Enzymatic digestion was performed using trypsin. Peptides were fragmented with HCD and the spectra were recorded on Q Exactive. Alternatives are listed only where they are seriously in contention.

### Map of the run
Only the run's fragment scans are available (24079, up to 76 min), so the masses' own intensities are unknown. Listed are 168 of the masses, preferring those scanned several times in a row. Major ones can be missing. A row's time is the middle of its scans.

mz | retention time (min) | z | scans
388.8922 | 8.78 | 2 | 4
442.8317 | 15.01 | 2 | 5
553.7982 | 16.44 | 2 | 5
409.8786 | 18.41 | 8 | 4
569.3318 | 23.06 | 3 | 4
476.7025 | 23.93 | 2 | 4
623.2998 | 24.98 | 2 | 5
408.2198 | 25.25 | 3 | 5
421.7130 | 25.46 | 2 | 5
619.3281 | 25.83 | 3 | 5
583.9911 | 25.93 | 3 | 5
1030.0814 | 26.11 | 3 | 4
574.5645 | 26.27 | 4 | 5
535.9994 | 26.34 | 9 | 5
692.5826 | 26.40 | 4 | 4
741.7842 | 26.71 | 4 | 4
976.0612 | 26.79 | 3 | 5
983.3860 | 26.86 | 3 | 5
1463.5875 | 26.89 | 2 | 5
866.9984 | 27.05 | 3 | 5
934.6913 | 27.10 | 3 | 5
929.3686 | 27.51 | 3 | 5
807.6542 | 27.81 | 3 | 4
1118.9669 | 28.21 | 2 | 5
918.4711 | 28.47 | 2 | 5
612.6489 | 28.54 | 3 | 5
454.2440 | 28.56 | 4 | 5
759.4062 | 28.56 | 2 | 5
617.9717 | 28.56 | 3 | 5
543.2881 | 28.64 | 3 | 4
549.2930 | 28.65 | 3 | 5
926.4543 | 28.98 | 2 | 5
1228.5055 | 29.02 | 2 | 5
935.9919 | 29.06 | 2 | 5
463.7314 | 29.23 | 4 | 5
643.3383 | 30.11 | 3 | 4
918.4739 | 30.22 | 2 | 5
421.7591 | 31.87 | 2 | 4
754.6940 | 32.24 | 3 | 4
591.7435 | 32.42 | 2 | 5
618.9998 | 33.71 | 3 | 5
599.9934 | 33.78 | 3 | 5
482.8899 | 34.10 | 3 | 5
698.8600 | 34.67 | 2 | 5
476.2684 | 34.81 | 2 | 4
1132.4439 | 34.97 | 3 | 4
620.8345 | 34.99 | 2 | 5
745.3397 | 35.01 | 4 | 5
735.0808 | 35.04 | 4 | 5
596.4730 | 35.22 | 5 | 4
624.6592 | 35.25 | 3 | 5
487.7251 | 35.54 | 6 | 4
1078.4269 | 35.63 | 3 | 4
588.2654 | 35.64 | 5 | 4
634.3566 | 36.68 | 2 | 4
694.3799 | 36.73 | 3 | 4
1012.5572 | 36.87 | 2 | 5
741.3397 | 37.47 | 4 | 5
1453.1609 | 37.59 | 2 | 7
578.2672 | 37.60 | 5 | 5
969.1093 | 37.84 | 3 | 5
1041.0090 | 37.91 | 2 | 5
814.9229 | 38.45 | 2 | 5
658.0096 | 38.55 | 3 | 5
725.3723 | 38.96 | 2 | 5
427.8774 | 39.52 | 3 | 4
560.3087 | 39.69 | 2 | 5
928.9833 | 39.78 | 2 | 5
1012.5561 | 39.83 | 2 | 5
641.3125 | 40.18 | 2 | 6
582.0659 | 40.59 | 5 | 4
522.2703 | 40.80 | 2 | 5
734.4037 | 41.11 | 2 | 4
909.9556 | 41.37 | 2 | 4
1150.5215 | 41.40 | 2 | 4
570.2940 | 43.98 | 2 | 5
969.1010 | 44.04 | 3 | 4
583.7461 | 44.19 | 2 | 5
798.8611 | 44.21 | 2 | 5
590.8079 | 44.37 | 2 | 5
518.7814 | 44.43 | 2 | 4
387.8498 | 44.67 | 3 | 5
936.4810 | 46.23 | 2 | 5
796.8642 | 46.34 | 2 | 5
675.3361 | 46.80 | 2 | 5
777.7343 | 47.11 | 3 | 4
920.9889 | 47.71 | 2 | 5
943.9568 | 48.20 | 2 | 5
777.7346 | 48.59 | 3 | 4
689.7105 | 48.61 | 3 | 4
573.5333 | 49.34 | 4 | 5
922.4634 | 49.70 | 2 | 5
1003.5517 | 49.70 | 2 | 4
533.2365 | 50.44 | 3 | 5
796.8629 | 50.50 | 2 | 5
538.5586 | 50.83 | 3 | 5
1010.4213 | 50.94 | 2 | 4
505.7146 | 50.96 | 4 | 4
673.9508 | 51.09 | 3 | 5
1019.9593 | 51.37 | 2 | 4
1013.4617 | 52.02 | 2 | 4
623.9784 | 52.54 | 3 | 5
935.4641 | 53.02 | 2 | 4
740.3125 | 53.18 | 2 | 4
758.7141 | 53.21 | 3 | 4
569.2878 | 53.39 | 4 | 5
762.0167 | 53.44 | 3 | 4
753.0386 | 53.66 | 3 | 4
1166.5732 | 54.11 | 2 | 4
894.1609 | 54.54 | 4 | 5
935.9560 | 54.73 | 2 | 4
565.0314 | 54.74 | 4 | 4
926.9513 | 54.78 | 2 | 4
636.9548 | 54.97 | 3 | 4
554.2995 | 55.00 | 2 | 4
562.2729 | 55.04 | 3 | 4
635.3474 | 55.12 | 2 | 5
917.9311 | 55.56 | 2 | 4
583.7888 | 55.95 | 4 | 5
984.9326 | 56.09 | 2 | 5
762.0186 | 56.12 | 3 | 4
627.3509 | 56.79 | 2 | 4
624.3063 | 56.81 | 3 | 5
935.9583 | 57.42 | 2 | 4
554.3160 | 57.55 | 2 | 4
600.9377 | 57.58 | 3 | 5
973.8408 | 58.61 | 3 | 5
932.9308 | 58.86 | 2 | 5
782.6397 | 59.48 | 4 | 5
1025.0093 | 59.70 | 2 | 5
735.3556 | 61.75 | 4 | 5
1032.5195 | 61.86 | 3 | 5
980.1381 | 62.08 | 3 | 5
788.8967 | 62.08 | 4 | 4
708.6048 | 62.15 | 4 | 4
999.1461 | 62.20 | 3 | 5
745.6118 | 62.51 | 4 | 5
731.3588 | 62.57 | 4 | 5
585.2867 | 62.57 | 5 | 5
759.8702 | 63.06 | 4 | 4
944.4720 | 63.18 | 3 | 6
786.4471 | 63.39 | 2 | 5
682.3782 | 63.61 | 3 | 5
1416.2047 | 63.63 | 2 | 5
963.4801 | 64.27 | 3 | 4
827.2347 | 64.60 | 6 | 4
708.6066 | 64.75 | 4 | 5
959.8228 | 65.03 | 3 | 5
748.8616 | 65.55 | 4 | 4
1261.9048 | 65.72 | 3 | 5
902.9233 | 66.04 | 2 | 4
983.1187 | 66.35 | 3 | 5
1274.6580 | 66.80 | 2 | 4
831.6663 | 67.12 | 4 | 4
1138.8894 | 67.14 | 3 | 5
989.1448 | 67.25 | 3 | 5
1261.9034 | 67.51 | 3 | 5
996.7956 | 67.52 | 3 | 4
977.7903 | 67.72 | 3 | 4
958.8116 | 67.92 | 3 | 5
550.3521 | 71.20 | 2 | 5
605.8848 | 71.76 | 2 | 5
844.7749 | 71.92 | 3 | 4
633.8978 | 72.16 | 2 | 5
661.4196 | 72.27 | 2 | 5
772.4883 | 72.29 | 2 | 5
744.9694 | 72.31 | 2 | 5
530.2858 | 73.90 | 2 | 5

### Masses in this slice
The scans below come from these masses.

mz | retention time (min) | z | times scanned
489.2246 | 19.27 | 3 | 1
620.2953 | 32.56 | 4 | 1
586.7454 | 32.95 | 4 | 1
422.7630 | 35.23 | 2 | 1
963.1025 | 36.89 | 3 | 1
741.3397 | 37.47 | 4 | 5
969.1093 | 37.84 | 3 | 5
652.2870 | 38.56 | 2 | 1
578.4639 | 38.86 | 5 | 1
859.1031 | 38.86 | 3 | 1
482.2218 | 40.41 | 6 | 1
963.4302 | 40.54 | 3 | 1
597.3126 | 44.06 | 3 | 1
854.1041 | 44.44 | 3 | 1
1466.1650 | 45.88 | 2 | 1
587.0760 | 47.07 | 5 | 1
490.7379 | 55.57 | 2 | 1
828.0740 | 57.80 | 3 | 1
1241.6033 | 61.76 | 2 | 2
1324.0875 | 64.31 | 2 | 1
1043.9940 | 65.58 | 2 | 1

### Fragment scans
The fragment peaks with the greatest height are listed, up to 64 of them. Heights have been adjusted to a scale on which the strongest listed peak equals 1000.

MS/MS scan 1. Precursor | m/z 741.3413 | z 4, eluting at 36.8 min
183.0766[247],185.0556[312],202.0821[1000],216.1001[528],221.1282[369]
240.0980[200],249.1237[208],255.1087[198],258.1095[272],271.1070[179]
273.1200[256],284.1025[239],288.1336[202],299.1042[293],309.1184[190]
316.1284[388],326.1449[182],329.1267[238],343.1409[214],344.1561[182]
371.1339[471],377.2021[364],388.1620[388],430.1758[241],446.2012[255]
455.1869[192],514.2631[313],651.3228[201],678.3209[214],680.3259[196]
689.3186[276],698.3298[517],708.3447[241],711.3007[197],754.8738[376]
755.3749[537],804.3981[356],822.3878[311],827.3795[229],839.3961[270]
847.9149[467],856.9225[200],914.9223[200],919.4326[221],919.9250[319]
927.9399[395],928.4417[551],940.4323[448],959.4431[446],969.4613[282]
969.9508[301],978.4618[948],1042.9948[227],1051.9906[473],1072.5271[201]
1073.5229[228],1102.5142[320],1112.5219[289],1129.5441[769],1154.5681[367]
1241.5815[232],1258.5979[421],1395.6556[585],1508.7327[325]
Peptide matches:
1. SNWEAGNTFTC(+57.02)SVLHEGLHNH(+57.02)HTEK (low, 60%)
2. SNWEAGNTFTC(+57.02)SVLHEGLHNHH(+57.02)TEK (very low, 5%)
Too few site-determining ions to place the modification firmly.
Fragment annotation for the first candidate: {"b2-17": 185.0556, "b2": 202.0821, "internal-NT": 216.1001, "internal-EAG-18": 240.0980, "y4-17(2+)": 249.1237, "internal-GNT-18": 255.1087, "internal-EAG": 258.1095, "internal-GNT": 273.1200, "internal-WE-28": 288.1336, "internal-WE": 316.1284, "internal-AGNT": 344.1561, "b3-17": 371.1339, "y3": 377.2021, "b3": 388.1620, "y4": 514.2631, "y11-18(2+)": 689.3186, "y11(2+)": 698.3298, "y5": 708.3447, "y12(2+)": 754.8738, "y12(2+)+i": 755.3749, "y13(2+)": 804.3981, "y6": 822.3878, "y14-17(2+)": 839.3961, "y14(2+)": 847.9149, "y15-17(2+)": 919.4326, "y15(2+)": 927.9399, "y15(2+)+i": 928.4417, "y7": 959.4431, "y16-18(2+)": 969.4613, "y16-17(2+)": 969.9508, "y16(2+)": 978.4618, "y17-18(2+)": 1042.9948, "y17(2+)": 1051.9906, "y8": 1072.5271, "y8+i": 1073.5229, "y18(2+)": 1102.5142, "y9-17": 1112.5219, "y9": 1129.5441, "y10-17": 1241.5815, "y10": 1258.5979, "y11": 1395.6556, "y12": 1508.7327}

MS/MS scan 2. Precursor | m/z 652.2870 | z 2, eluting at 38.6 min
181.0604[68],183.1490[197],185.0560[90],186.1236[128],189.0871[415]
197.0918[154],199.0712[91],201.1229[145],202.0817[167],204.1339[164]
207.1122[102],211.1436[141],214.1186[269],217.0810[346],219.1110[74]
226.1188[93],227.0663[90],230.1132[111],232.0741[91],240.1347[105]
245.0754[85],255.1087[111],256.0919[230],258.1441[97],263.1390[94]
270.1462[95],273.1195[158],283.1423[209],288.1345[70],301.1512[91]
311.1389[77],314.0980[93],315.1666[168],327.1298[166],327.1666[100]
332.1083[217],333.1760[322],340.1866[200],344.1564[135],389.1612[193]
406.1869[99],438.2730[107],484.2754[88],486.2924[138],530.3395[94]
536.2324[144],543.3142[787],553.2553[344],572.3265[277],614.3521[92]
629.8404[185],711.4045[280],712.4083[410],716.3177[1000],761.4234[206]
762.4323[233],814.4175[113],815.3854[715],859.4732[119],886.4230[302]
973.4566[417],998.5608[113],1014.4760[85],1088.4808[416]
Peptide matches:
1. SENSAVYFC(+57.02)AR (high, 90%)
Fragment annotation: {"a2": 189.0871, "b2-18": 199.0712, "b2": 217.0810, "internal-SAV-18": 240.1347, "internal-NSA-18": 255.1087, "internal-SAV": 258.1441, "internal-NSA": 273.1195, "b3-17": 314.0980, "y3-17": 389.1612, "y3": 406.1869, "y4-17": 536.2324, "y4": 553.2553, "y5": 716.3177, "y6": 815.3854, "y7": 886.4230, "y8": 973.4566}

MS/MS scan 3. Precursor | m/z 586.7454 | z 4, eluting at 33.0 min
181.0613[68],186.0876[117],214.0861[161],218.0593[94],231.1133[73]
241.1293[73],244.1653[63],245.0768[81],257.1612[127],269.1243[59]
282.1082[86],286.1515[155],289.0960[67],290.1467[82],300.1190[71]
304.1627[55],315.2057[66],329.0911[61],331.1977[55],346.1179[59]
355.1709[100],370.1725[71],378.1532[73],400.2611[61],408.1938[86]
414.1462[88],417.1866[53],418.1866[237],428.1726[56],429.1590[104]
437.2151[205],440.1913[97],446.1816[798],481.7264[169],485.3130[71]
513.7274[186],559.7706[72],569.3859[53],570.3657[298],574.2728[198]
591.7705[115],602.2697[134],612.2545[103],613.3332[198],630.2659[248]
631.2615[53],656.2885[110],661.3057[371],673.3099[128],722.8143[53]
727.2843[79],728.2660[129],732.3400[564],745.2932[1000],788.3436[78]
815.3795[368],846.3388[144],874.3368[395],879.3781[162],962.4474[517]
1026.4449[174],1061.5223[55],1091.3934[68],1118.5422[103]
Peptide matches:
1. REC(+57.02)PSDEC(+57.02)GAGVFM(+15.99)ASHFDR (very high, 99%)
Fragment annotation: {"internal-GAG": 186.0876, "internal-C(+57.02)G": 218.0593, "internal-DE": 245.0768, "b2-17": 269.1243, "internal-PSD-18": 282.1082, "b2": 286.1515, "internal-C(+57.02)GA": 289.0960, "y2": 290.1467, "internal-PSD": 300.1190, "internal-C(+57.02)GAG": 346.1179, "y7-64(2+)": 408.1938, "a3": 418.1866, "b3-18": 428.1726, "b3-17": 429.1590, "y3": 437.2151, "y7(2+)": 440.1913, "b3": 446.1816, "y8-64(2+)": 481.7264, "y8(2+)": 513.7274, "y10-64(2+)": 559.7706, "y4": 574.2728, "y10(2+)": 591.7705, "a5": 602.2697, "b5-18": 612.2545, "b5": 630.2659, "y5": 661.3057, "b6-18": 727.2843, "b6-17": 728.2660, "y6": 732.3400, "b6": 745.2932, "y7-64": 815.3795, "a7": 846.3388, "b7": 874.3368, "y7": 879.3781, "y8-64": 962.4474, "y8": 1026.4449, "y9-64": 1061.5223, "b9": 1091.3934, "y10-64": 1118.5422}

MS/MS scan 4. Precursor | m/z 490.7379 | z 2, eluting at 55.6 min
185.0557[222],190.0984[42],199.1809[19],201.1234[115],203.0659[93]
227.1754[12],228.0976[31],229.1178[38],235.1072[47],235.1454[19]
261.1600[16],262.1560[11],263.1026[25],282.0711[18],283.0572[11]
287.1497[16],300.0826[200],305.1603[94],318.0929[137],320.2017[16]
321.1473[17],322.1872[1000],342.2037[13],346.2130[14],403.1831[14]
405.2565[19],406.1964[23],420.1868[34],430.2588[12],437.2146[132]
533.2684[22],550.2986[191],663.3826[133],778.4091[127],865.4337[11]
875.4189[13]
Peptide matches:
1. DSDIIDFR (very high, 99%)
Fragment annotation: {"b2-18": 185.0557, "internal-II-28": 199.1809, "internal-DI-28": 201.1234, "b2": 203.0659, "internal-II": 227.1754, "internal-DI": 229.1178, "internal-DF-28": 235.1072, "internal-DF": 263.1026, "b3-18": 300.0826, "y2-17": 305.1603, "b3": 318.0929, "y2": 322.1872, "internal-DII": 342.2037, "y3-17": 420.1868, "y3": 437.2146, "y4-17": 533.2684, "y4": 550.2986, "y5": 663.3826, "y6": 778.4091, "y7": 865.4337}

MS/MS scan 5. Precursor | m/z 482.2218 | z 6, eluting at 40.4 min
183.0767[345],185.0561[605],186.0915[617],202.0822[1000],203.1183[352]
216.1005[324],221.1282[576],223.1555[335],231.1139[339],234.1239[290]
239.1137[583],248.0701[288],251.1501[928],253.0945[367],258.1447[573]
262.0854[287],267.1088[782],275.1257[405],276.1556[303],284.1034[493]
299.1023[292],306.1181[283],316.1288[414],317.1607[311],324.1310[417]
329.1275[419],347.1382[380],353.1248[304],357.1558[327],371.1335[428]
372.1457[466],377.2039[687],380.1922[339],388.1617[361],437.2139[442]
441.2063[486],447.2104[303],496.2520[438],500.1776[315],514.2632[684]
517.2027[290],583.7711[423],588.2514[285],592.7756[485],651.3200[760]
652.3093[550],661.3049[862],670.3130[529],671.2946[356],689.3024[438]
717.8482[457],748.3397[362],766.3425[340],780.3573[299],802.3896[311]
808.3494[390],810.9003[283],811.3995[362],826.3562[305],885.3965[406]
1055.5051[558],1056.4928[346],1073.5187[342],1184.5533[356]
Peptide matches:
1. SNWEAGNTFTC(+57.02)SVLHEGLHN(-17.03)HHTEK (moderate, 75%)
Fragment annotation: {"b2-17": 185.0561, "b2": 202.0822, "internal-LH-28": 223.1555, "internal-HT": 239.1137, "internal-C(+57.02)S": 248.0701, "internal-LH": 251.1501, "y2-18": 258.1447, "internal-TC(+57.02)": 262.0854, "internal-HE": 267.1088, "internal-HH": 275.1257, "y2": 276.1556, "internal-HEG-18": 306.1181, "internal-WE": 316.1288, "y5-18(2+)": 317.1607, "internal-HEG": 324.1310, "internal-C(+57.02)SV-18": 329.1275, "internal-C(+57.02)SV": 347.1382, "b3-17": 371.1335, "y3": 377.2039, "internal-LHE": 380.1922, "b3": 388.1617, "internal-LHEG": 437.2139, "y11(3+)": 441.2063, "y4-18": 496.2520, "b4-17": 500.1776, "y4": 514.2632, "b4": 517.2027, "y10-18(2+)": 583.7711, "y10(2+)": 592.7756, "y5": 651.3200, "y11(2+)": 661.3049, "y12(2+)": 717.8482, "y6": 748.3397, "y14-17(2+)": 802.3896, "y14(2+)": 810.9003, "y14(2+)+i": 811.3995, "y7": 885.3965, "y9": 1055.5051, "y18-18(2+)": 1056.4928, "y10": 1184.5533}

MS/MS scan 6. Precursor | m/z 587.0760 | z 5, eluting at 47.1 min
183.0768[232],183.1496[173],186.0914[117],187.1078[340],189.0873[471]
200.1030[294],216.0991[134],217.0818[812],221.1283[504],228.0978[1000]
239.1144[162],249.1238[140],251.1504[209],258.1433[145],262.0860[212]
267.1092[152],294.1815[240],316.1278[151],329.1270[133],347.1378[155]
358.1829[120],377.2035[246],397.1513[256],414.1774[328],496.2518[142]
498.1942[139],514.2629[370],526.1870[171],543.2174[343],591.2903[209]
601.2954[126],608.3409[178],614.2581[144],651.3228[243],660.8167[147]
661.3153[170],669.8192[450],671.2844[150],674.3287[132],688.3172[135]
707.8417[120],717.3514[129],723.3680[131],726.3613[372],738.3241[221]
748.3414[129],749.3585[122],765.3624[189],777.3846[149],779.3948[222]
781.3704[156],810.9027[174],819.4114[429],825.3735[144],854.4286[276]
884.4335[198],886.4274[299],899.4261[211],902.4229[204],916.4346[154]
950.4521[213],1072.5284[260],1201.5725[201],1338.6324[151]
Peptide matches:
1. (+26.02)-SNWEAGNTFTC(+57.02)SVLHEGLHNHHTEK (high, 90%)
Fragment annotation: {"internal-SV": 187.1078, "a2": 200.1030, "internal-NT": 216.0991, "b2": 228.0978, "internal-HT": 239.1144, "y4-17(2+)": 249.1238, "internal-LH": 251.1504, "y2-18": 258.1433, "internal-TC(+57.02)": 262.0860, "internal-HE": 267.1092, "internal-WE": 316.1278, "internal-C(+57.02)SV-18": 329.1270, "internal-C(+57.02)SV": 347.1378, "y9(3+)": 358.1829, "y3": 377.2035, "b3-17": 397.1513, "b3": 414.1774, "y4-18": 496.2518, "y4": 514.2629, "b4": 543.2174, "y10(2+)": 601.2954, "b5": 614.2581, "y5": 651.3228, "y11-18(2+)": 660.8167, "y11-18(2+)+i": 661.3153, "y11(2+)": 669.8192, "b6": 671.2844, "y12-18(2+)": 717.3514, "y12(2+)": 726.3613, "y6-17": 748.3414, "y6": 765.3624, "y14-17(2+)": 810.9027, "y14(2+)": 819.4114, "y15(2+)": 899.4261, "y7": 902.4229, "y9": 1072.5284, "y10": 1201.5725, "y11": 1338.6324}

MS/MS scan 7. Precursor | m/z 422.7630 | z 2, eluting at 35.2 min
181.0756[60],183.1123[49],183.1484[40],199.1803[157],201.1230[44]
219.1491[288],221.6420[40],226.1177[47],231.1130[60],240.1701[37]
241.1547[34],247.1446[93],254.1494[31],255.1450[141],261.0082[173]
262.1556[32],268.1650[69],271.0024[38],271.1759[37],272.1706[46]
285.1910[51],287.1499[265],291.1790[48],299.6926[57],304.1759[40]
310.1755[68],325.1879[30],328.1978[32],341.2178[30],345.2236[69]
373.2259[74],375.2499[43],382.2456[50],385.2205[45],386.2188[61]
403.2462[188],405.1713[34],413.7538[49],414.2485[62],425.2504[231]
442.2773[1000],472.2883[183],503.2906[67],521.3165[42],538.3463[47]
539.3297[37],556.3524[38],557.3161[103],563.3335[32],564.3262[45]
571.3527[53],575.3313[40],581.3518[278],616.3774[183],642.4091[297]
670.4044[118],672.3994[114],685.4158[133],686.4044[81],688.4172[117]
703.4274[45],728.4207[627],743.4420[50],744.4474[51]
Peptide matches:
1. VFRPGLR (very high, 99%)
Fragment annotation: {"a2": 219.1491, "y4(2+)": 221.6420, "b2": 247.1446, "internal-PGL": 268.1650, "y2-17": 271.1759, "y5-17(2+)": 291.1790, "y5(2+)": 299.6926, "internal-FR": 304.1759, "y3-17": 328.1978, "y3": 345.2236, "y6(2+)": 373.2259, "a3": 375.2499, "b3-17": 386.2188, "b3": 403.2462, "parent-18(2+)": 413.7538, "parent-17(2+)": 414.2485, "y4-17": 425.2504, "y4": 442.2773, "b5": 557.3161, "y5-17": 581.3518, "a6": 642.4091, "b6": 670.4044, "y6-17": 728.4207}

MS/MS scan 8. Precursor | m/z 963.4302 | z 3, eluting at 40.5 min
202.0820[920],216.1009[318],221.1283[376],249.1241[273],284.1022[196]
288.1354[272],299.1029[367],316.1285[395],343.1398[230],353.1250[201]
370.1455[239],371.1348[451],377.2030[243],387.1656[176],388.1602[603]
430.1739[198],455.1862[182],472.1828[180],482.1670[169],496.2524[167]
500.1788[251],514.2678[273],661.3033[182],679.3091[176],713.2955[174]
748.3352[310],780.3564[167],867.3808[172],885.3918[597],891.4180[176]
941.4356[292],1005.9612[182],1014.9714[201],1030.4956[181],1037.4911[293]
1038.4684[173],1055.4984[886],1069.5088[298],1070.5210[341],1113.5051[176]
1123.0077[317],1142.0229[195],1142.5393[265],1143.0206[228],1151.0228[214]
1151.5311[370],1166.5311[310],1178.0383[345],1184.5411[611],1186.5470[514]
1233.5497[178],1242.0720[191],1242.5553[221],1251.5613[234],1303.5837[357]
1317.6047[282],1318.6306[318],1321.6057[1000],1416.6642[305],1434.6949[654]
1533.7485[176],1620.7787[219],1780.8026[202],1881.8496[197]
Peptide matches:
1. SNWEAGNTFTC(+57.02)SVLHEGLHN(-17.03)HHTEK (moderate, 75%)
Fragment annotation: {"b2": 202.0820, "y4-17(2+)": 249.1241, "internal-WE-28": 288.1354, "internal-WE": 316.1285, "b3-18": 370.1455, "b3-17": 371.1348, "y3": 377.2030, "internal-WEA": 387.1656, "b3": 388.1602, "internal-NWE": 430.1739, "y4-18": 496.2524, "b4-17": 500.1788, "y4": 514.2678, "y11(2+)": 661.3033, "y6": 748.3352, "y7-18": 867.3808, "y7": 885.3918, "y16(2+)": 941.4356, "y17-18(2+)": 1005.9612, "y17(2+)": 1014.9714, "y9-18": 1037.4911, "y9-17": 1038.4684, "y9": 1055.4984, "y19-18(2+)": 1113.5051, "y20-18(2+)": 1142.0229, "y20(2+)": 1151.0228, "y20(2+)+i": 1151.5311, "y10-18": 1166.5311, "y21-17(2+)": 1178.0383, "y10": 1184.5411, "y21(2+)": 1186.5470, "y22-18(2+)": 1242.0720, "y22-17(2+)": 1242.5553, "y11-18": 1303.5837, "y11": 1321.6057, "y12-18": 1416.6642, "y12": 1434.6949, "y13": 1533.7485, "y14": 1620.7787, "y15": 1780.8026, "y16": 1881.8496}

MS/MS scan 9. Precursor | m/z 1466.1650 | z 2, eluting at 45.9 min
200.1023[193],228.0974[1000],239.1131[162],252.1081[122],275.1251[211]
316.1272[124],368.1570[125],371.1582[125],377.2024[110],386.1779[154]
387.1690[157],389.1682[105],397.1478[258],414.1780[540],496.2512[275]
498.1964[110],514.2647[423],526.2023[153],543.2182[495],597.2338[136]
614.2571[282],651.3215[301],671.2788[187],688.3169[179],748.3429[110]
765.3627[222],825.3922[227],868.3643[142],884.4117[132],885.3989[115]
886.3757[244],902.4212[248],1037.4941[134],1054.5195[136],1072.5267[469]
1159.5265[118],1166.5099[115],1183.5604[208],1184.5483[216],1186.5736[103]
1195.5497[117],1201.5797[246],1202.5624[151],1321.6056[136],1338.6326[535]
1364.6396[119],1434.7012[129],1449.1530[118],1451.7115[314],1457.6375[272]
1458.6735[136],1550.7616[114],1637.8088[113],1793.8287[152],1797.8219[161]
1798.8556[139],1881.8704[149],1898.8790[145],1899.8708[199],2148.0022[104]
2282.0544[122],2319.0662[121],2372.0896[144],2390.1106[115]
The same neutral mass as scan 6, in a different charge state. Recurring here: scan 6's y3, y4, y5, y6, y7, y9, y10 and y11.
Peptide matches:
1. (+26.02)-SNWEAGNTFTC(+57.02)SVLHEGLHNHHTEK (high, 90%)
Fragment annotation: {"a2": 200.1023, "b2": 228.0974, "internal-HT": 239.1131, "internal-HN": 252.1081, "internal-HH": 275.1251, "internal-WE": 316.1272, "internal-HTE": 368.1570, "y3": 377.2024, "a3": 386.1779, "internal-HNH": 389.1682, "b3-17": 397.1478, "b3": 414.1780, "y4-18": 496.2512, "y4": 514.2647, "b4": 543.2182, "b5-17": 597.2338, "b5": 614.2571, "y5": 651.3215, "b6": 671.2788, "y6-17": 748.3429, "y6": 765.3627, "b8-18": 868.3643, "y7-18": 884.4117, "y7-17": 885.3989, "b8": 886.3757, "y7": 902.4212, "y9-18": 1054.5195, "y9": 1072.5267, "y20(2+)": 1159.5265, "y10-18": 1183.5604, "y10-17": 1184.5483, "y10": 1201.5797, "y11-17": 1321.6056, "y11": 1338.6326, "y12-17": 1434.7012, "y12": 1451.7115, "parent-17(2+)": 1457.6375, "y13": 1550.7616, "y14": 1637.8088, "y15": 1797.8219, "y16-17": 1881.8704, "y16": 1898.8790, "y16+i": 1899.8708, "y21-17": 2372.0896}

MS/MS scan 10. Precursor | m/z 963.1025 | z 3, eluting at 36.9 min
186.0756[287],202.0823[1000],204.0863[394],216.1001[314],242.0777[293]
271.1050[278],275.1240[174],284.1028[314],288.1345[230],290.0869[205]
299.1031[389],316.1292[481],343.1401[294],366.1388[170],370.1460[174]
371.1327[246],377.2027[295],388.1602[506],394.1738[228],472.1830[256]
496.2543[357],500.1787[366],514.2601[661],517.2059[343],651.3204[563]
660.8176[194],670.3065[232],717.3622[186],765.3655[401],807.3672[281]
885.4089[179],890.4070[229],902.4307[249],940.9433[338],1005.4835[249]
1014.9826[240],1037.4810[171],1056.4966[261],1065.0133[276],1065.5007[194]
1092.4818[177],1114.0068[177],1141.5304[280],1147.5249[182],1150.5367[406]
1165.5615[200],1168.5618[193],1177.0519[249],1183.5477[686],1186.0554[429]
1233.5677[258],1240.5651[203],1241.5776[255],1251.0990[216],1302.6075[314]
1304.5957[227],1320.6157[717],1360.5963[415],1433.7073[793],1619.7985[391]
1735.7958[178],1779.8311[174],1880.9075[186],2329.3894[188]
Compared with scan 9, this peptide measures about 44.03 Da lighter. The peaks in common include that scan's y3, y4, y5, y6 and y7.
Peptide matches:
1. SNWEAGNTFTC(+57.02)SVLHE(-18.01)GLHNHHTEK (high, 85%)
Fragment annotation: {"b2": 202.0823, "internal-NT": 216.1001, "internal-HH": 275.1240, "internal-WE-28": 288.1345, "internal-WE": 316.1292, "b3-18": 370.1460, "b3-17": 371.1327, "y3": 377.2027, "b3": 388.1602, "y4-18": 496.2543, "b4-17": 500.1787, "y4": 514.2601, "b4": 517.2059, "y5": 651.3204, "y11(2+)": 660.8176, "y12(2+)": 717.3622, "y6": 765.3655, "y7-17": 885.4089, "y15(2+)": 890.4070, "y7": 902.4307, "y16(2+)": 940.9433, "y17-18(2+)": 1005.4835, "y18-17(2+)": 1056.4966, "y18(2+)": 1065.0133, "y20-18(2+)": 1141.5304, "y20(2+)": 1150.5367, "y10-18": 1165.5615, "y21-18(2+)": 1177.0519, "y10": 1183.5477, "y21(2+)": 1186.0554, "y22-18(2+)": 1241.5776, "y11-18": 1302.6075, "y11": 1320.6157, "y12": 1433.7073, "y14": 1619.7985, "y15": 1779.8311, "y16": 1880.9075}

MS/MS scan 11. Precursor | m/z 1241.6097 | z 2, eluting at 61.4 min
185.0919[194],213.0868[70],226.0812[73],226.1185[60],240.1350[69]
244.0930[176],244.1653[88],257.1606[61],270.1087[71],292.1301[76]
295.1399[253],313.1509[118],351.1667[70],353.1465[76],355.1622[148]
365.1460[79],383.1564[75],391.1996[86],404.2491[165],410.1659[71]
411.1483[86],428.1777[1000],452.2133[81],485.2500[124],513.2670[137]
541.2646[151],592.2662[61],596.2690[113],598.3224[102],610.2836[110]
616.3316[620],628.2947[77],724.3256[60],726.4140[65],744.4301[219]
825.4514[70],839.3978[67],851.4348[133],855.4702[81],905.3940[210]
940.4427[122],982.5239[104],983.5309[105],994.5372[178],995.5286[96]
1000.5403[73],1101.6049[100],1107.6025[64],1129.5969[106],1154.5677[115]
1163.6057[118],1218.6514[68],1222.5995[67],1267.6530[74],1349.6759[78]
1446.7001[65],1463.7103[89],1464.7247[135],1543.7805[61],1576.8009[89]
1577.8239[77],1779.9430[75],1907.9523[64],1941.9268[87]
Peptide matches:
1. ASQDINNYLNWYQQKPDGTVK (high, 90%)
Fragment annotation: {"b3-17": 270.1087, "internal-NYL": 391.1996, "y4": 404.2491, "y6-18": 598.3224, "y6": 616.3316, "y7-18": 726.4140, "y7": 744.4301, "y8-17": 855.4702, "y9-18": 982.5239, "y9-17": 983.5309, "y9": 1000.5403, "y10": 1163.6057, "y11": 1349.6759, "y12-17": 1446.7001, "y12": 1463.7103, "y12+i": 1464.7247, "y13": 1576.8009}

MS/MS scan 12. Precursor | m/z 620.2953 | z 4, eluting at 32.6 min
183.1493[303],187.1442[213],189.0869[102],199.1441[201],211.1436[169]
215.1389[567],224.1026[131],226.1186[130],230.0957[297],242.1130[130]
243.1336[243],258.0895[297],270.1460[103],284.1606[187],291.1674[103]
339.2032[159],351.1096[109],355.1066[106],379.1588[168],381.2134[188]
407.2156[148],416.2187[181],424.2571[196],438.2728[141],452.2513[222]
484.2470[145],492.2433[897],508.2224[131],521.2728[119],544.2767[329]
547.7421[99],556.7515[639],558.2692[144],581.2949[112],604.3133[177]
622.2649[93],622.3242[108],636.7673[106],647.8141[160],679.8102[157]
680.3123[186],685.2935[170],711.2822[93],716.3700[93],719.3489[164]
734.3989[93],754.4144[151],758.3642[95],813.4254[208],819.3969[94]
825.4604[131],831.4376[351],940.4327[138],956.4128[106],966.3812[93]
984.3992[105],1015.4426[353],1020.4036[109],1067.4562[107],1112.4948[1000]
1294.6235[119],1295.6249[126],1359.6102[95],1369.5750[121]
Peptide matches:
1. LEPSGPISTINPC(+57.02)PPC(+57.02)K(+57.02)EC(+57.02)HK (very low, 25%)
2. LEPSGPISTINPC(+57.02)PPC(+57.02)KEC(+57.02)H(+57.02)K (very low, 10%)
Too few site-determining ions to place the modification firmly.
Fragment annotation for the first candidate: {"a2": 215.1389, "internal-PSG-18": 224.1026, "internal-PSG": 242.1130, "b2": 243.1336, "internal-PSGPI": 452.2513, "y7(2+)": 508.2224, "y8-18(2+)": 547.7421, "y8(2+)": 556.7515, "b6": 581.2949, "y9(2+)": 636.7673, "y10(2+)": 685.2935, "y5": 758.3642, "y15-18(2+)": 940.4327, "y7": 1015.4426, "y8": 1112.4948, "y10": 1369.5750}

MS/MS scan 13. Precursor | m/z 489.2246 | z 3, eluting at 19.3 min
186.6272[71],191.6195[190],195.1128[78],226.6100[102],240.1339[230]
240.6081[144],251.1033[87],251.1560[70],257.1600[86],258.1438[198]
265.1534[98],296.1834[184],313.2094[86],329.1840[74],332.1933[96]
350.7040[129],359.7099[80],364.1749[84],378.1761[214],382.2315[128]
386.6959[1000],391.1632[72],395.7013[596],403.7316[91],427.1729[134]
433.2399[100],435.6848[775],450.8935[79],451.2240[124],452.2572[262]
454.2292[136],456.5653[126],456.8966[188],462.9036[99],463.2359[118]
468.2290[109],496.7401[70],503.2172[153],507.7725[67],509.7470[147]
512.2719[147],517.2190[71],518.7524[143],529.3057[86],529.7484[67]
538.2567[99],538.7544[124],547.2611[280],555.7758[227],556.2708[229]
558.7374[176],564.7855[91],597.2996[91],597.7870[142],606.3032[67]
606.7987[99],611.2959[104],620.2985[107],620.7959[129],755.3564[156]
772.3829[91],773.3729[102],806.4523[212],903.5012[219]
Peptide matches:
1. RRS(+79.97)FQDYTGQK (very high, 99%)
Fragment annotation: {"b3-98(2+)": 191.6195, "b3(2+)": 240.6081, "y2-18": 257.1600, "y2-17": 258.1438, "b4-98(2+)": 265.1534, "b2-17": 296.1834, "b2": 313.2094, "b5-98(2+)": 329.1840, "y3": 332.1933, "b5(2+)": 378.1761, "b3-98": 382.2315, "b6-98(2+)": 386.6959, "internal-FQD": 391.1632, "b6-17(2+)": 427.1729, "y4": 433.2399, "b6(2+)": 435.6848, "parent-98(3+)": 456.5653, "parent-98(3+)+i": 456.8966, "b7-98(2+)": 468.2290, "b7(2+)": 517.2190, "b8-98(2+)": 518.7524, "b4-98": 529.3057, "b9-98(2+)": 547.2611, "b8-18(2+)": 558.7374, "b10-98(2+)": 611.2959, "b6-98": 772.3829}

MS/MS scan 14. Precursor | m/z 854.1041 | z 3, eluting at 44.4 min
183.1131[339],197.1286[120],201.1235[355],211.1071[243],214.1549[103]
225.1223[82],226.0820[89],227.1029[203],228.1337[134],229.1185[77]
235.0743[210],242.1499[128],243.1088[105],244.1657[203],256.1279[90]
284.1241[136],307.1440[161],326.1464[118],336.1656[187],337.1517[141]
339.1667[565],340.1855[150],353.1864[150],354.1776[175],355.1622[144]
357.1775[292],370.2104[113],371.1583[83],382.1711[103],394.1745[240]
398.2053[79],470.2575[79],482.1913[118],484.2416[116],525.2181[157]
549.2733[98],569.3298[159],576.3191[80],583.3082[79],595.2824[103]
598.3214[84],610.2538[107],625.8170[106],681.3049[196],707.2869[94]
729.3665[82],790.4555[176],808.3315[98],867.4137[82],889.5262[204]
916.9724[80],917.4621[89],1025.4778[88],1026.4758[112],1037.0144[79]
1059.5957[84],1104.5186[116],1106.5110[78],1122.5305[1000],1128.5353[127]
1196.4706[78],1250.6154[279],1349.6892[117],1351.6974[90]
Peptide matches:
1. EVQLQESGPELVKP(+15.99)GASVK(+43.01)MSC(+57.02)K (very low, 20%)
2. EVQLQESGPELVKPGASVK(+43.01)M(+15.99)SC(+57.02)K (very low, 20%)
Too few site-determining ions to place the modification firmly.
Fragment annotation for the first candidate: {"a2": 201.1235, "b2-18": 211.1071, "b2": 229.1185, "internal-GPE": 284.1241, "y2": 307.1440, "b3-18": 339.1667, "internal-PEL": 340.1855, "b3": 357.1775, "internal-QLQ": 370.2104, "internal-ESGP": 371.1583, "y3": 394.1745, "b4": 470.2575, "y4": 525.2181, "b5": 598.3214, "y17(2+)": 917.4621, "y19-18(2+)": 1037.0144, "y10-17": 1106.5110}

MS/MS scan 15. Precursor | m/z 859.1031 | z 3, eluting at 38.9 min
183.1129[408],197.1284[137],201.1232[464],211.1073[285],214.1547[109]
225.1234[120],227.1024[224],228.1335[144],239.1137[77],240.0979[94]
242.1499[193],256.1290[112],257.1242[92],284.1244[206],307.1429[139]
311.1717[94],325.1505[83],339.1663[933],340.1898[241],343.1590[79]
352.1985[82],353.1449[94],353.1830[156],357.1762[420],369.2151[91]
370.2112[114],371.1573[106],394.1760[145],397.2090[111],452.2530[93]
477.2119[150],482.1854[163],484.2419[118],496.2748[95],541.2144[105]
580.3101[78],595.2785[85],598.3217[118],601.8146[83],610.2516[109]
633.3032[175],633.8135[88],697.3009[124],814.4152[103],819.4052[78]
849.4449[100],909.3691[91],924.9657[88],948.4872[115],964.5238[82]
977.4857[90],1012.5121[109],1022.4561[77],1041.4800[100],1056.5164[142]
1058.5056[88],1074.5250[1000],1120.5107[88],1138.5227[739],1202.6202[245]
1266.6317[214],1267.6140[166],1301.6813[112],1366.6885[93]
Peptide matches:
1. EVQLQESGPELVKPGASVK(+58.01)M(+15.99)SC(+57.02)K (very low, 35%)
Fragment annotation: {"a2": 201.1232, "b2-18": 211.1073, "internal-GPE": 284.1244, "y2": 307.1429, "b3-18": 339.1663, "internal-PEL": 340.1898, "b3": 357.1762, "internal-QLQ": 370.2112, "internal-ESGP": 371.1573, "y3": 394.1760, "internal-GPEL": 397.2090, "b4-18": 452.2530, "y4-64": 477.2119, "y4": 541.2144, "b5-18": 580.3101, "b5": 598.3217, "y11-64(2+)": 601.8146, "y11(2+)": 633.8135, "y17(2+)": 924.9657, "y9": 1041.4800, "y10-64": 1074.5250, "y10-18": 1120.5107, "y10": 1138.5227, "y11-64": 1202.6202, "y11": 1266.6317}

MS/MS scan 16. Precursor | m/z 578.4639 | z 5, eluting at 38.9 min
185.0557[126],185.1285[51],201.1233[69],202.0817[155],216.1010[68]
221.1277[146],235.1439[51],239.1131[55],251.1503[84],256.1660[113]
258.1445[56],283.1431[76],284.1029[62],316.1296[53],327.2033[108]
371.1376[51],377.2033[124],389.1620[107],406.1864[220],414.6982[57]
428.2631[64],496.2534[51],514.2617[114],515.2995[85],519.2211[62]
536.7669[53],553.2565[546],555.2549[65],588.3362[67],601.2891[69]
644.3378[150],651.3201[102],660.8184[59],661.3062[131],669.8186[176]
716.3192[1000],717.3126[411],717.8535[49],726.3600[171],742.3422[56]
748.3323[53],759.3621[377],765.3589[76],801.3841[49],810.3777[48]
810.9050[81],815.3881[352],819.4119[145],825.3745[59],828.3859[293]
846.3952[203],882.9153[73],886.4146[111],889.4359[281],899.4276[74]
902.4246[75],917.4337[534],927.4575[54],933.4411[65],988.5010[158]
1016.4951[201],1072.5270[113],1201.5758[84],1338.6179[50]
Against scan 10, this peptide measures about 1.00 Da heavier. The peaks in common include that scan's b2, y3, y4, y5, y6 and y7.
Peptide matches:
1. SNWEAGN(-17.03)TFTC(+57.02)SVLHEGLHNHHTEK (low, 50%)
2. SN(-17.03)WEAGNTFTC(+57.02)SVLHEGLHNHHTEK (very low, 15%)
Too few site-determining ions to place the modification firmly.
Fragment annotation for the first candidate: {"b2-17": 185.0557, "b2": 202.0817, "y2-18": 258.1445, "b3-17": 371.1376, "y3": 377.2033, "y4-18": 496.2534, "y4": 514.2617, "y9(2+)": 536.7669, "y10(2+)": 601.2891, "y5": 651.3201, "y11-18(2+)": 660.8184, "y11-17(2+)": 661.3062, "y11(2+)": 669.8186, "y12-17(2+)": 717.8535, "y12(2+)": 726.3600, "y6-17": 748.3323, "y6": 765.3589, "y14-17(2+)": 810.9050, "y14(2+)": 819.4119, "y15(2+)": 899.4276, "y7": 902.4246, "y9": 1072.5270, "y10": 1201.5758, "y11": 1338.6179}

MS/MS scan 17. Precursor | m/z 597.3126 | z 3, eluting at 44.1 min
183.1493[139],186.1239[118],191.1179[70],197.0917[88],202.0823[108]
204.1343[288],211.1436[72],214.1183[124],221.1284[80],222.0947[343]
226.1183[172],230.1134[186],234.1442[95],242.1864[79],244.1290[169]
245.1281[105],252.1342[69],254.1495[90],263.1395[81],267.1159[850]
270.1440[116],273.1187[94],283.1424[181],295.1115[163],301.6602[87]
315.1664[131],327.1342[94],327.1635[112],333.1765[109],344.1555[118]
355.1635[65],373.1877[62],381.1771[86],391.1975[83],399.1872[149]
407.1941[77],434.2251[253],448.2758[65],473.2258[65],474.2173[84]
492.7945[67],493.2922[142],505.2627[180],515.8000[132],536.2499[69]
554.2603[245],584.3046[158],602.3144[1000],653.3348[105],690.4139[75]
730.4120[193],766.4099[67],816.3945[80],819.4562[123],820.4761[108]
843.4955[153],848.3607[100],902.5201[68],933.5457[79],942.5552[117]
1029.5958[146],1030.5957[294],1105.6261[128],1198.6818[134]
Peptide matches:
1. MYFDKYVLKPATEGK (very high, 99%)
Fragment annotation: {"y2-18": 186.1239, "y2": 204.1343, "internal-LK": 242.1864, "y5-18(2+)": 244.1290, "internal-PAT-18": 252.1342, "internal-YV": 263.1395, "a2": 267.1159, "internal-PAT": 270.1440, "b2": 295.1115, "y6(2+)": 301.6602, "y3-18": 315.1664, "y3": 333.1765, "internal-FDK": 391.1975, "internal-PATE": 399.1872, "internal-DKY": 407.1941, "y4": 434.2251, "b7(2+)": 474.2173, "y5": 505.2627, "internal-YFDK": 554.2603, "y6-18": 584.3046, "y6": 602.3144, "y7": 730.4120, "y8": 843.4955, "b6": 848.3607, "y9": 942.5552, "y10": 1105.6261}

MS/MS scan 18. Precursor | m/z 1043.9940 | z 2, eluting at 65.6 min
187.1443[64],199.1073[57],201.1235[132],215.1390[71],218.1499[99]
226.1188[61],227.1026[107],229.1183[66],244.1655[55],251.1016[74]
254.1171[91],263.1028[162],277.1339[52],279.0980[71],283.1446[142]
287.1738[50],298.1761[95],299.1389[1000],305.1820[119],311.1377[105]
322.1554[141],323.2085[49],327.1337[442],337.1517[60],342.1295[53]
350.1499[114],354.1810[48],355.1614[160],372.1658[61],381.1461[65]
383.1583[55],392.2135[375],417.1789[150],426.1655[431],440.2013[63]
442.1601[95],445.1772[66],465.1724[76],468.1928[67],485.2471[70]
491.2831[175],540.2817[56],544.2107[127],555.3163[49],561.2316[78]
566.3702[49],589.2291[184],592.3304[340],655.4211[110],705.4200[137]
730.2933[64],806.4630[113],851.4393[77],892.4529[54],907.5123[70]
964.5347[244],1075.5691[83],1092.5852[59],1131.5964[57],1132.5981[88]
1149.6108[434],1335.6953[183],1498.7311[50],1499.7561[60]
Peptide matches:
1. YYFDYWGQGTTLTVSSAK (low, 50%)
2. YYFDYWGQGTTITVSSAK (low, 50%)
These differ only by I and L, which have the same mass.
Fragment annotation for the first candidate: {"internal-TL-28": 187.1443, "y2-17": 201.1235, "internal-TL": 215.1390, "y2": 218.1499, "internal-DY-28": 251.1016, "internal-FD": 263.1028, "internal-DY": 279.0980, "internal-YF-28": 283.1446, "y3-18": 287.1738, "a2": 299.1389, "y3": 305.1820, "internal-YF": 311.1377, "internal-YW-28": 322.1554, "b2": 327.1337, "internal-YW": 350.1499, "internal-WGQ": 372.1658, "y4": 392.2135, "internal-YFD": 426.1655, "y5": 491.2831, "a4": 561.2316, "b4": 589.2291, "y6": 592.3304, "y7": 705.4200, "y8": 806.4630, "y9": 907.5123, "y10": 964.5347, "y11-17": 1075.5691, "y11": 1092.5852, "y12-18": 1131.5964, "y12": 1149.6108, "y13": 1335.6953}

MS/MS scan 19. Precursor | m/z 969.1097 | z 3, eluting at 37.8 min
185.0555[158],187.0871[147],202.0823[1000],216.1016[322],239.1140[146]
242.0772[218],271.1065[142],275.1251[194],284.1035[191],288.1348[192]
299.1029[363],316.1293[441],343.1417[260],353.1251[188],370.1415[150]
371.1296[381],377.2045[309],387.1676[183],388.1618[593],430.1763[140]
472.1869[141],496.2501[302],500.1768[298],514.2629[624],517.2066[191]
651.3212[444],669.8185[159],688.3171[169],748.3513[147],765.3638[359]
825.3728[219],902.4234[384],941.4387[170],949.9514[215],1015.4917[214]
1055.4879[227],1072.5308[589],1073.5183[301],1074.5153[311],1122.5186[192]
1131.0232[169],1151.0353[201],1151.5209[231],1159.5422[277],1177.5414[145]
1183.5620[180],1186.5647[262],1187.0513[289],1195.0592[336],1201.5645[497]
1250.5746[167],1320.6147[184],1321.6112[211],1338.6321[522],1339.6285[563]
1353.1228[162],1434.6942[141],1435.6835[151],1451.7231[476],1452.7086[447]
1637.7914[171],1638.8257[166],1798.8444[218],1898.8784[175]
Relative to scan 10, the neutral mass is about 18.02 Da heavier. Shared peaks include scan 10's b2, b3, b4, y3, y4, y5, y6 and y7. Shifted by that mass, divided by the ion's charge: scan 10's y10 to 1201.5645, y11 to 1338.6321, y11(2+) to 669.8185, y12 to 1451.7231, y16(2+) to 949.9514.
Peptide matches:
1. SNWEAGNTFTC(+57.02)SVLHEGLHNHHTEK (very high, 99%)
Fragment annotation: {"b2-17": 185.0555, "b2": 202.0823, "internal-HT": 239.1140, "internal-HH": 275.1251, "internal-WE-28": 288.1348, "internal-WE": 316.1293, "y3": 377.2045, "internal-WEA": 387.1676, "b3": 388.1618, "y4-18": 496.2501, "b4-17": 500.1768, "y4": 514.2629, "b4": 517.2066, "y5": 651.3212, "y11(2+)": 669.8185, "y6": 765.3638, "y7": 902.4234, "y16-17(2+)": 941.4387, "y16(2+)": 949.9514, "y9": 1072.5308, "y19-17(2+)": 1122.5186, "y19(2+)": 1131.0232, "y20-17(2+)": 1151.0353, "y20(2+)": 1159.5422, "y10-18": 1183.5620, "y21(2+)": 1195.0592, "y10": 1201.5645, "y22-18(2+)": 1250.5746, "y11-18": 1320.6147, "y11-17": 1321.6112, "y11": 1338.6321, "y11+i": 1339.6285, "y12-17": 1434.6942, "y12": 1451.7231, "y16": 1898.8784}

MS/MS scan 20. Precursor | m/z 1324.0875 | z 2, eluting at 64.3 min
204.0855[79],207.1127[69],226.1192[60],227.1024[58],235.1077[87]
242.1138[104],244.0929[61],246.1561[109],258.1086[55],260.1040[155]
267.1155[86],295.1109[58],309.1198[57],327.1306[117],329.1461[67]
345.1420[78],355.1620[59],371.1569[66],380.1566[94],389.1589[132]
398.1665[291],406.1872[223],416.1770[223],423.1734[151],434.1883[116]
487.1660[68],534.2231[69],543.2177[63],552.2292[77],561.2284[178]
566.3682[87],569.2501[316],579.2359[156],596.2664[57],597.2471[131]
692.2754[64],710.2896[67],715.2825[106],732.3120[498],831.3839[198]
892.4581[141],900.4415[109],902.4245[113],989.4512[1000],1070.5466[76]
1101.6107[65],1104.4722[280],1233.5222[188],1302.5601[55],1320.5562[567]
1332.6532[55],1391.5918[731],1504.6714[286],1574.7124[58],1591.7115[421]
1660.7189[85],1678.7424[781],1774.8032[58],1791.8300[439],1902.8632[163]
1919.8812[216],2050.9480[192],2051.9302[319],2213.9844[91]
Peptide matches:
1. SSSTAYMQLSSLASEDSAVYYC(+57.02)AR (very high, 99%)
Fragment annotation: {"internal-AY-28": 207.1127, "internal-AY": 235.1077, "b3-18": 244.0929, "y2": 246.1561, "internal-YM-28": 267.1155, "internal-YM": 295.1109, "b4-18": 345.1420, "y3-17": 389.1589, "y3": 406.1872, "b5-18": 416.1770, "internal-YMQ": 423.1734, "b5": 434.1883, "internal-YYC(+57.02)": 487.1660, "y4-17": 552.2292, "y4": 569.2501, "b6-18": 579.2359, "b6": 597.2471, "b7-18": 710.2896, "y5-17": 715.2825, "y5": 732.3120, "y6": 831.3839, "y7": 902.4245, "y8": 989.4512, "y9": 1104.4722, "y10": 1233.5222, "y11": 1320.5562, "y12": 1391.5918, "y13": 1504.6714, "y14": 1591.7115, "y15-18": 1660.7189, "y15": 1678.7424, "y16-17": 1774.8032, "y16": 1791.8300, "y17-17": 1902.8632, "y17": 1919.8812, "y19": 2213.9844}

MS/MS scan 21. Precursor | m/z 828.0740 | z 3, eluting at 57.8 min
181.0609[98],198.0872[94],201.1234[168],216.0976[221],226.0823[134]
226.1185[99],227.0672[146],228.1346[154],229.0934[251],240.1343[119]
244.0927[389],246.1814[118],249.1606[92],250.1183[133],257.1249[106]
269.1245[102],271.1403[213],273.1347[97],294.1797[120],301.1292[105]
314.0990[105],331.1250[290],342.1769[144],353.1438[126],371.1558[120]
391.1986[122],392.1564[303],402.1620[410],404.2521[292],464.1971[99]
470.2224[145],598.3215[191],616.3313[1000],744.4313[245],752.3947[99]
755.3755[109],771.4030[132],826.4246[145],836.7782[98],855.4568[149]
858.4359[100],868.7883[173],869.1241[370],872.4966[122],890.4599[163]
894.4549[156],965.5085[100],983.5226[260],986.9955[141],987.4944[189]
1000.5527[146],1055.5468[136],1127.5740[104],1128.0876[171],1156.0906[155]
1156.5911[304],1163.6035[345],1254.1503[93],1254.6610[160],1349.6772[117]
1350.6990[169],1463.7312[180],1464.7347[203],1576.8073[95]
The same neutral mass as scan 11, at another charge, but 4 min earlier. The peaks in common include that scan's y4, y6, y7, y9, y10, y11, y12 and y13.
Peptide matches:
1. ASQDINNYLNWYQQKPDGTVK (very high, 99%)
Fragment annotation: {"y2": 246.1814, "b3-18": 269.1245, "internal-SQD": 331.1250, "internal-INN": 342.1769, "internal-PDGT": 371.1558, "internal-NYL": 391.1986, "internal-NNY": 392.1564, "b4": 402.1620, "y4": 404.2521, "internal-NWY": 464.1971, "internal-PDGTV": 470.2224, "y6-18": 598.3215, "y6": 616.3313, "y7": 744.4313, "y8-17": 855.4568, "y8": 872.4966, "y9-17": 983.5226, "y9": 1000.5527, "y10": 1163.6035, "y11": 1349.6772, "y12": 1463.7312, "y12+i": 1464.7347, "y13": 1576.8073}

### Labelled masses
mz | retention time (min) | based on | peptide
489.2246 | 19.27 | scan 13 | RRS(+79.97)FQDYTGQK
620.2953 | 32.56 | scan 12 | LEPSGPISTINPC(+57.02)PPC(+57.02)K(+57.02)EC(+57.02)HK (only a guess)
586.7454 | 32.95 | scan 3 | REC(+57.02)PSDEC(+57.02)GAGVFM(+15.99)ASHFDR
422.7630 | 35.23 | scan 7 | VFRPGLR
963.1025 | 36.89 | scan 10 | SNWEAGNTFTC(+57.02)SVLHE(-18.01)GLHNHHTEK
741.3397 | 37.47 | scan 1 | SNWEAGNTFTC(+57.02)SVLHEGLHNH(+57.02)HTEK (uncertain)
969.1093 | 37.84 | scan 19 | SNWEAGNTFTC(+57.02)SVLHEGLHNHHTEK
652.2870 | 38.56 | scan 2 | SENSAVYFC(+57.02)AR
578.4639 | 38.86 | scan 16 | SNWEAGN(-17.03)TFTC(+57.02)SVLHEGLHNHHTEK (uncertain)
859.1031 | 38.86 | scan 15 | EVQLQESGPELVKPGASVK(+58.01)M(+15.99)SC(+57.02)K (only a guess)
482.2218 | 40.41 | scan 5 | SNWEAGNTFTC(+57.02)SVLHEGLHN(-17.03)HHTEK (uncertain)
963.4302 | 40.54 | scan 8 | SNWEAGNTFTC(+57.02)SVLHEGLHN(-17.03)HHTEK (uncertain)
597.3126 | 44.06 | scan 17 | MYFDKYVLKPATEGK
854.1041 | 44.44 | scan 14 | EVQLQESGPELVKP(+15.99)GASVK(+43.01)MSC(+57.02)K (only a guess)
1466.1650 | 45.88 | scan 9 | (+26.02)-SNWEAGNTFTC(+57.02)SVLHEGLHNHHTEK
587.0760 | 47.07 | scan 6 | (+26.02)-SNWEAGNTFTC(+57.02)SVLHEGLHNHHTEK
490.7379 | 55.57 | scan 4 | DSDIIDFR
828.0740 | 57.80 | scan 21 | ASQDINNYLNWYQQKPDGTVK
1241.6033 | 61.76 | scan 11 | ASQDINNYLNWYQQKPDGTVK
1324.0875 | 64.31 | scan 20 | SSSTAYMQLSSLASEDSAVYYC(+57.02)AR
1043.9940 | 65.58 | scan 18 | YYFDYWGQGTTLTVSSAK (I or L uncertain)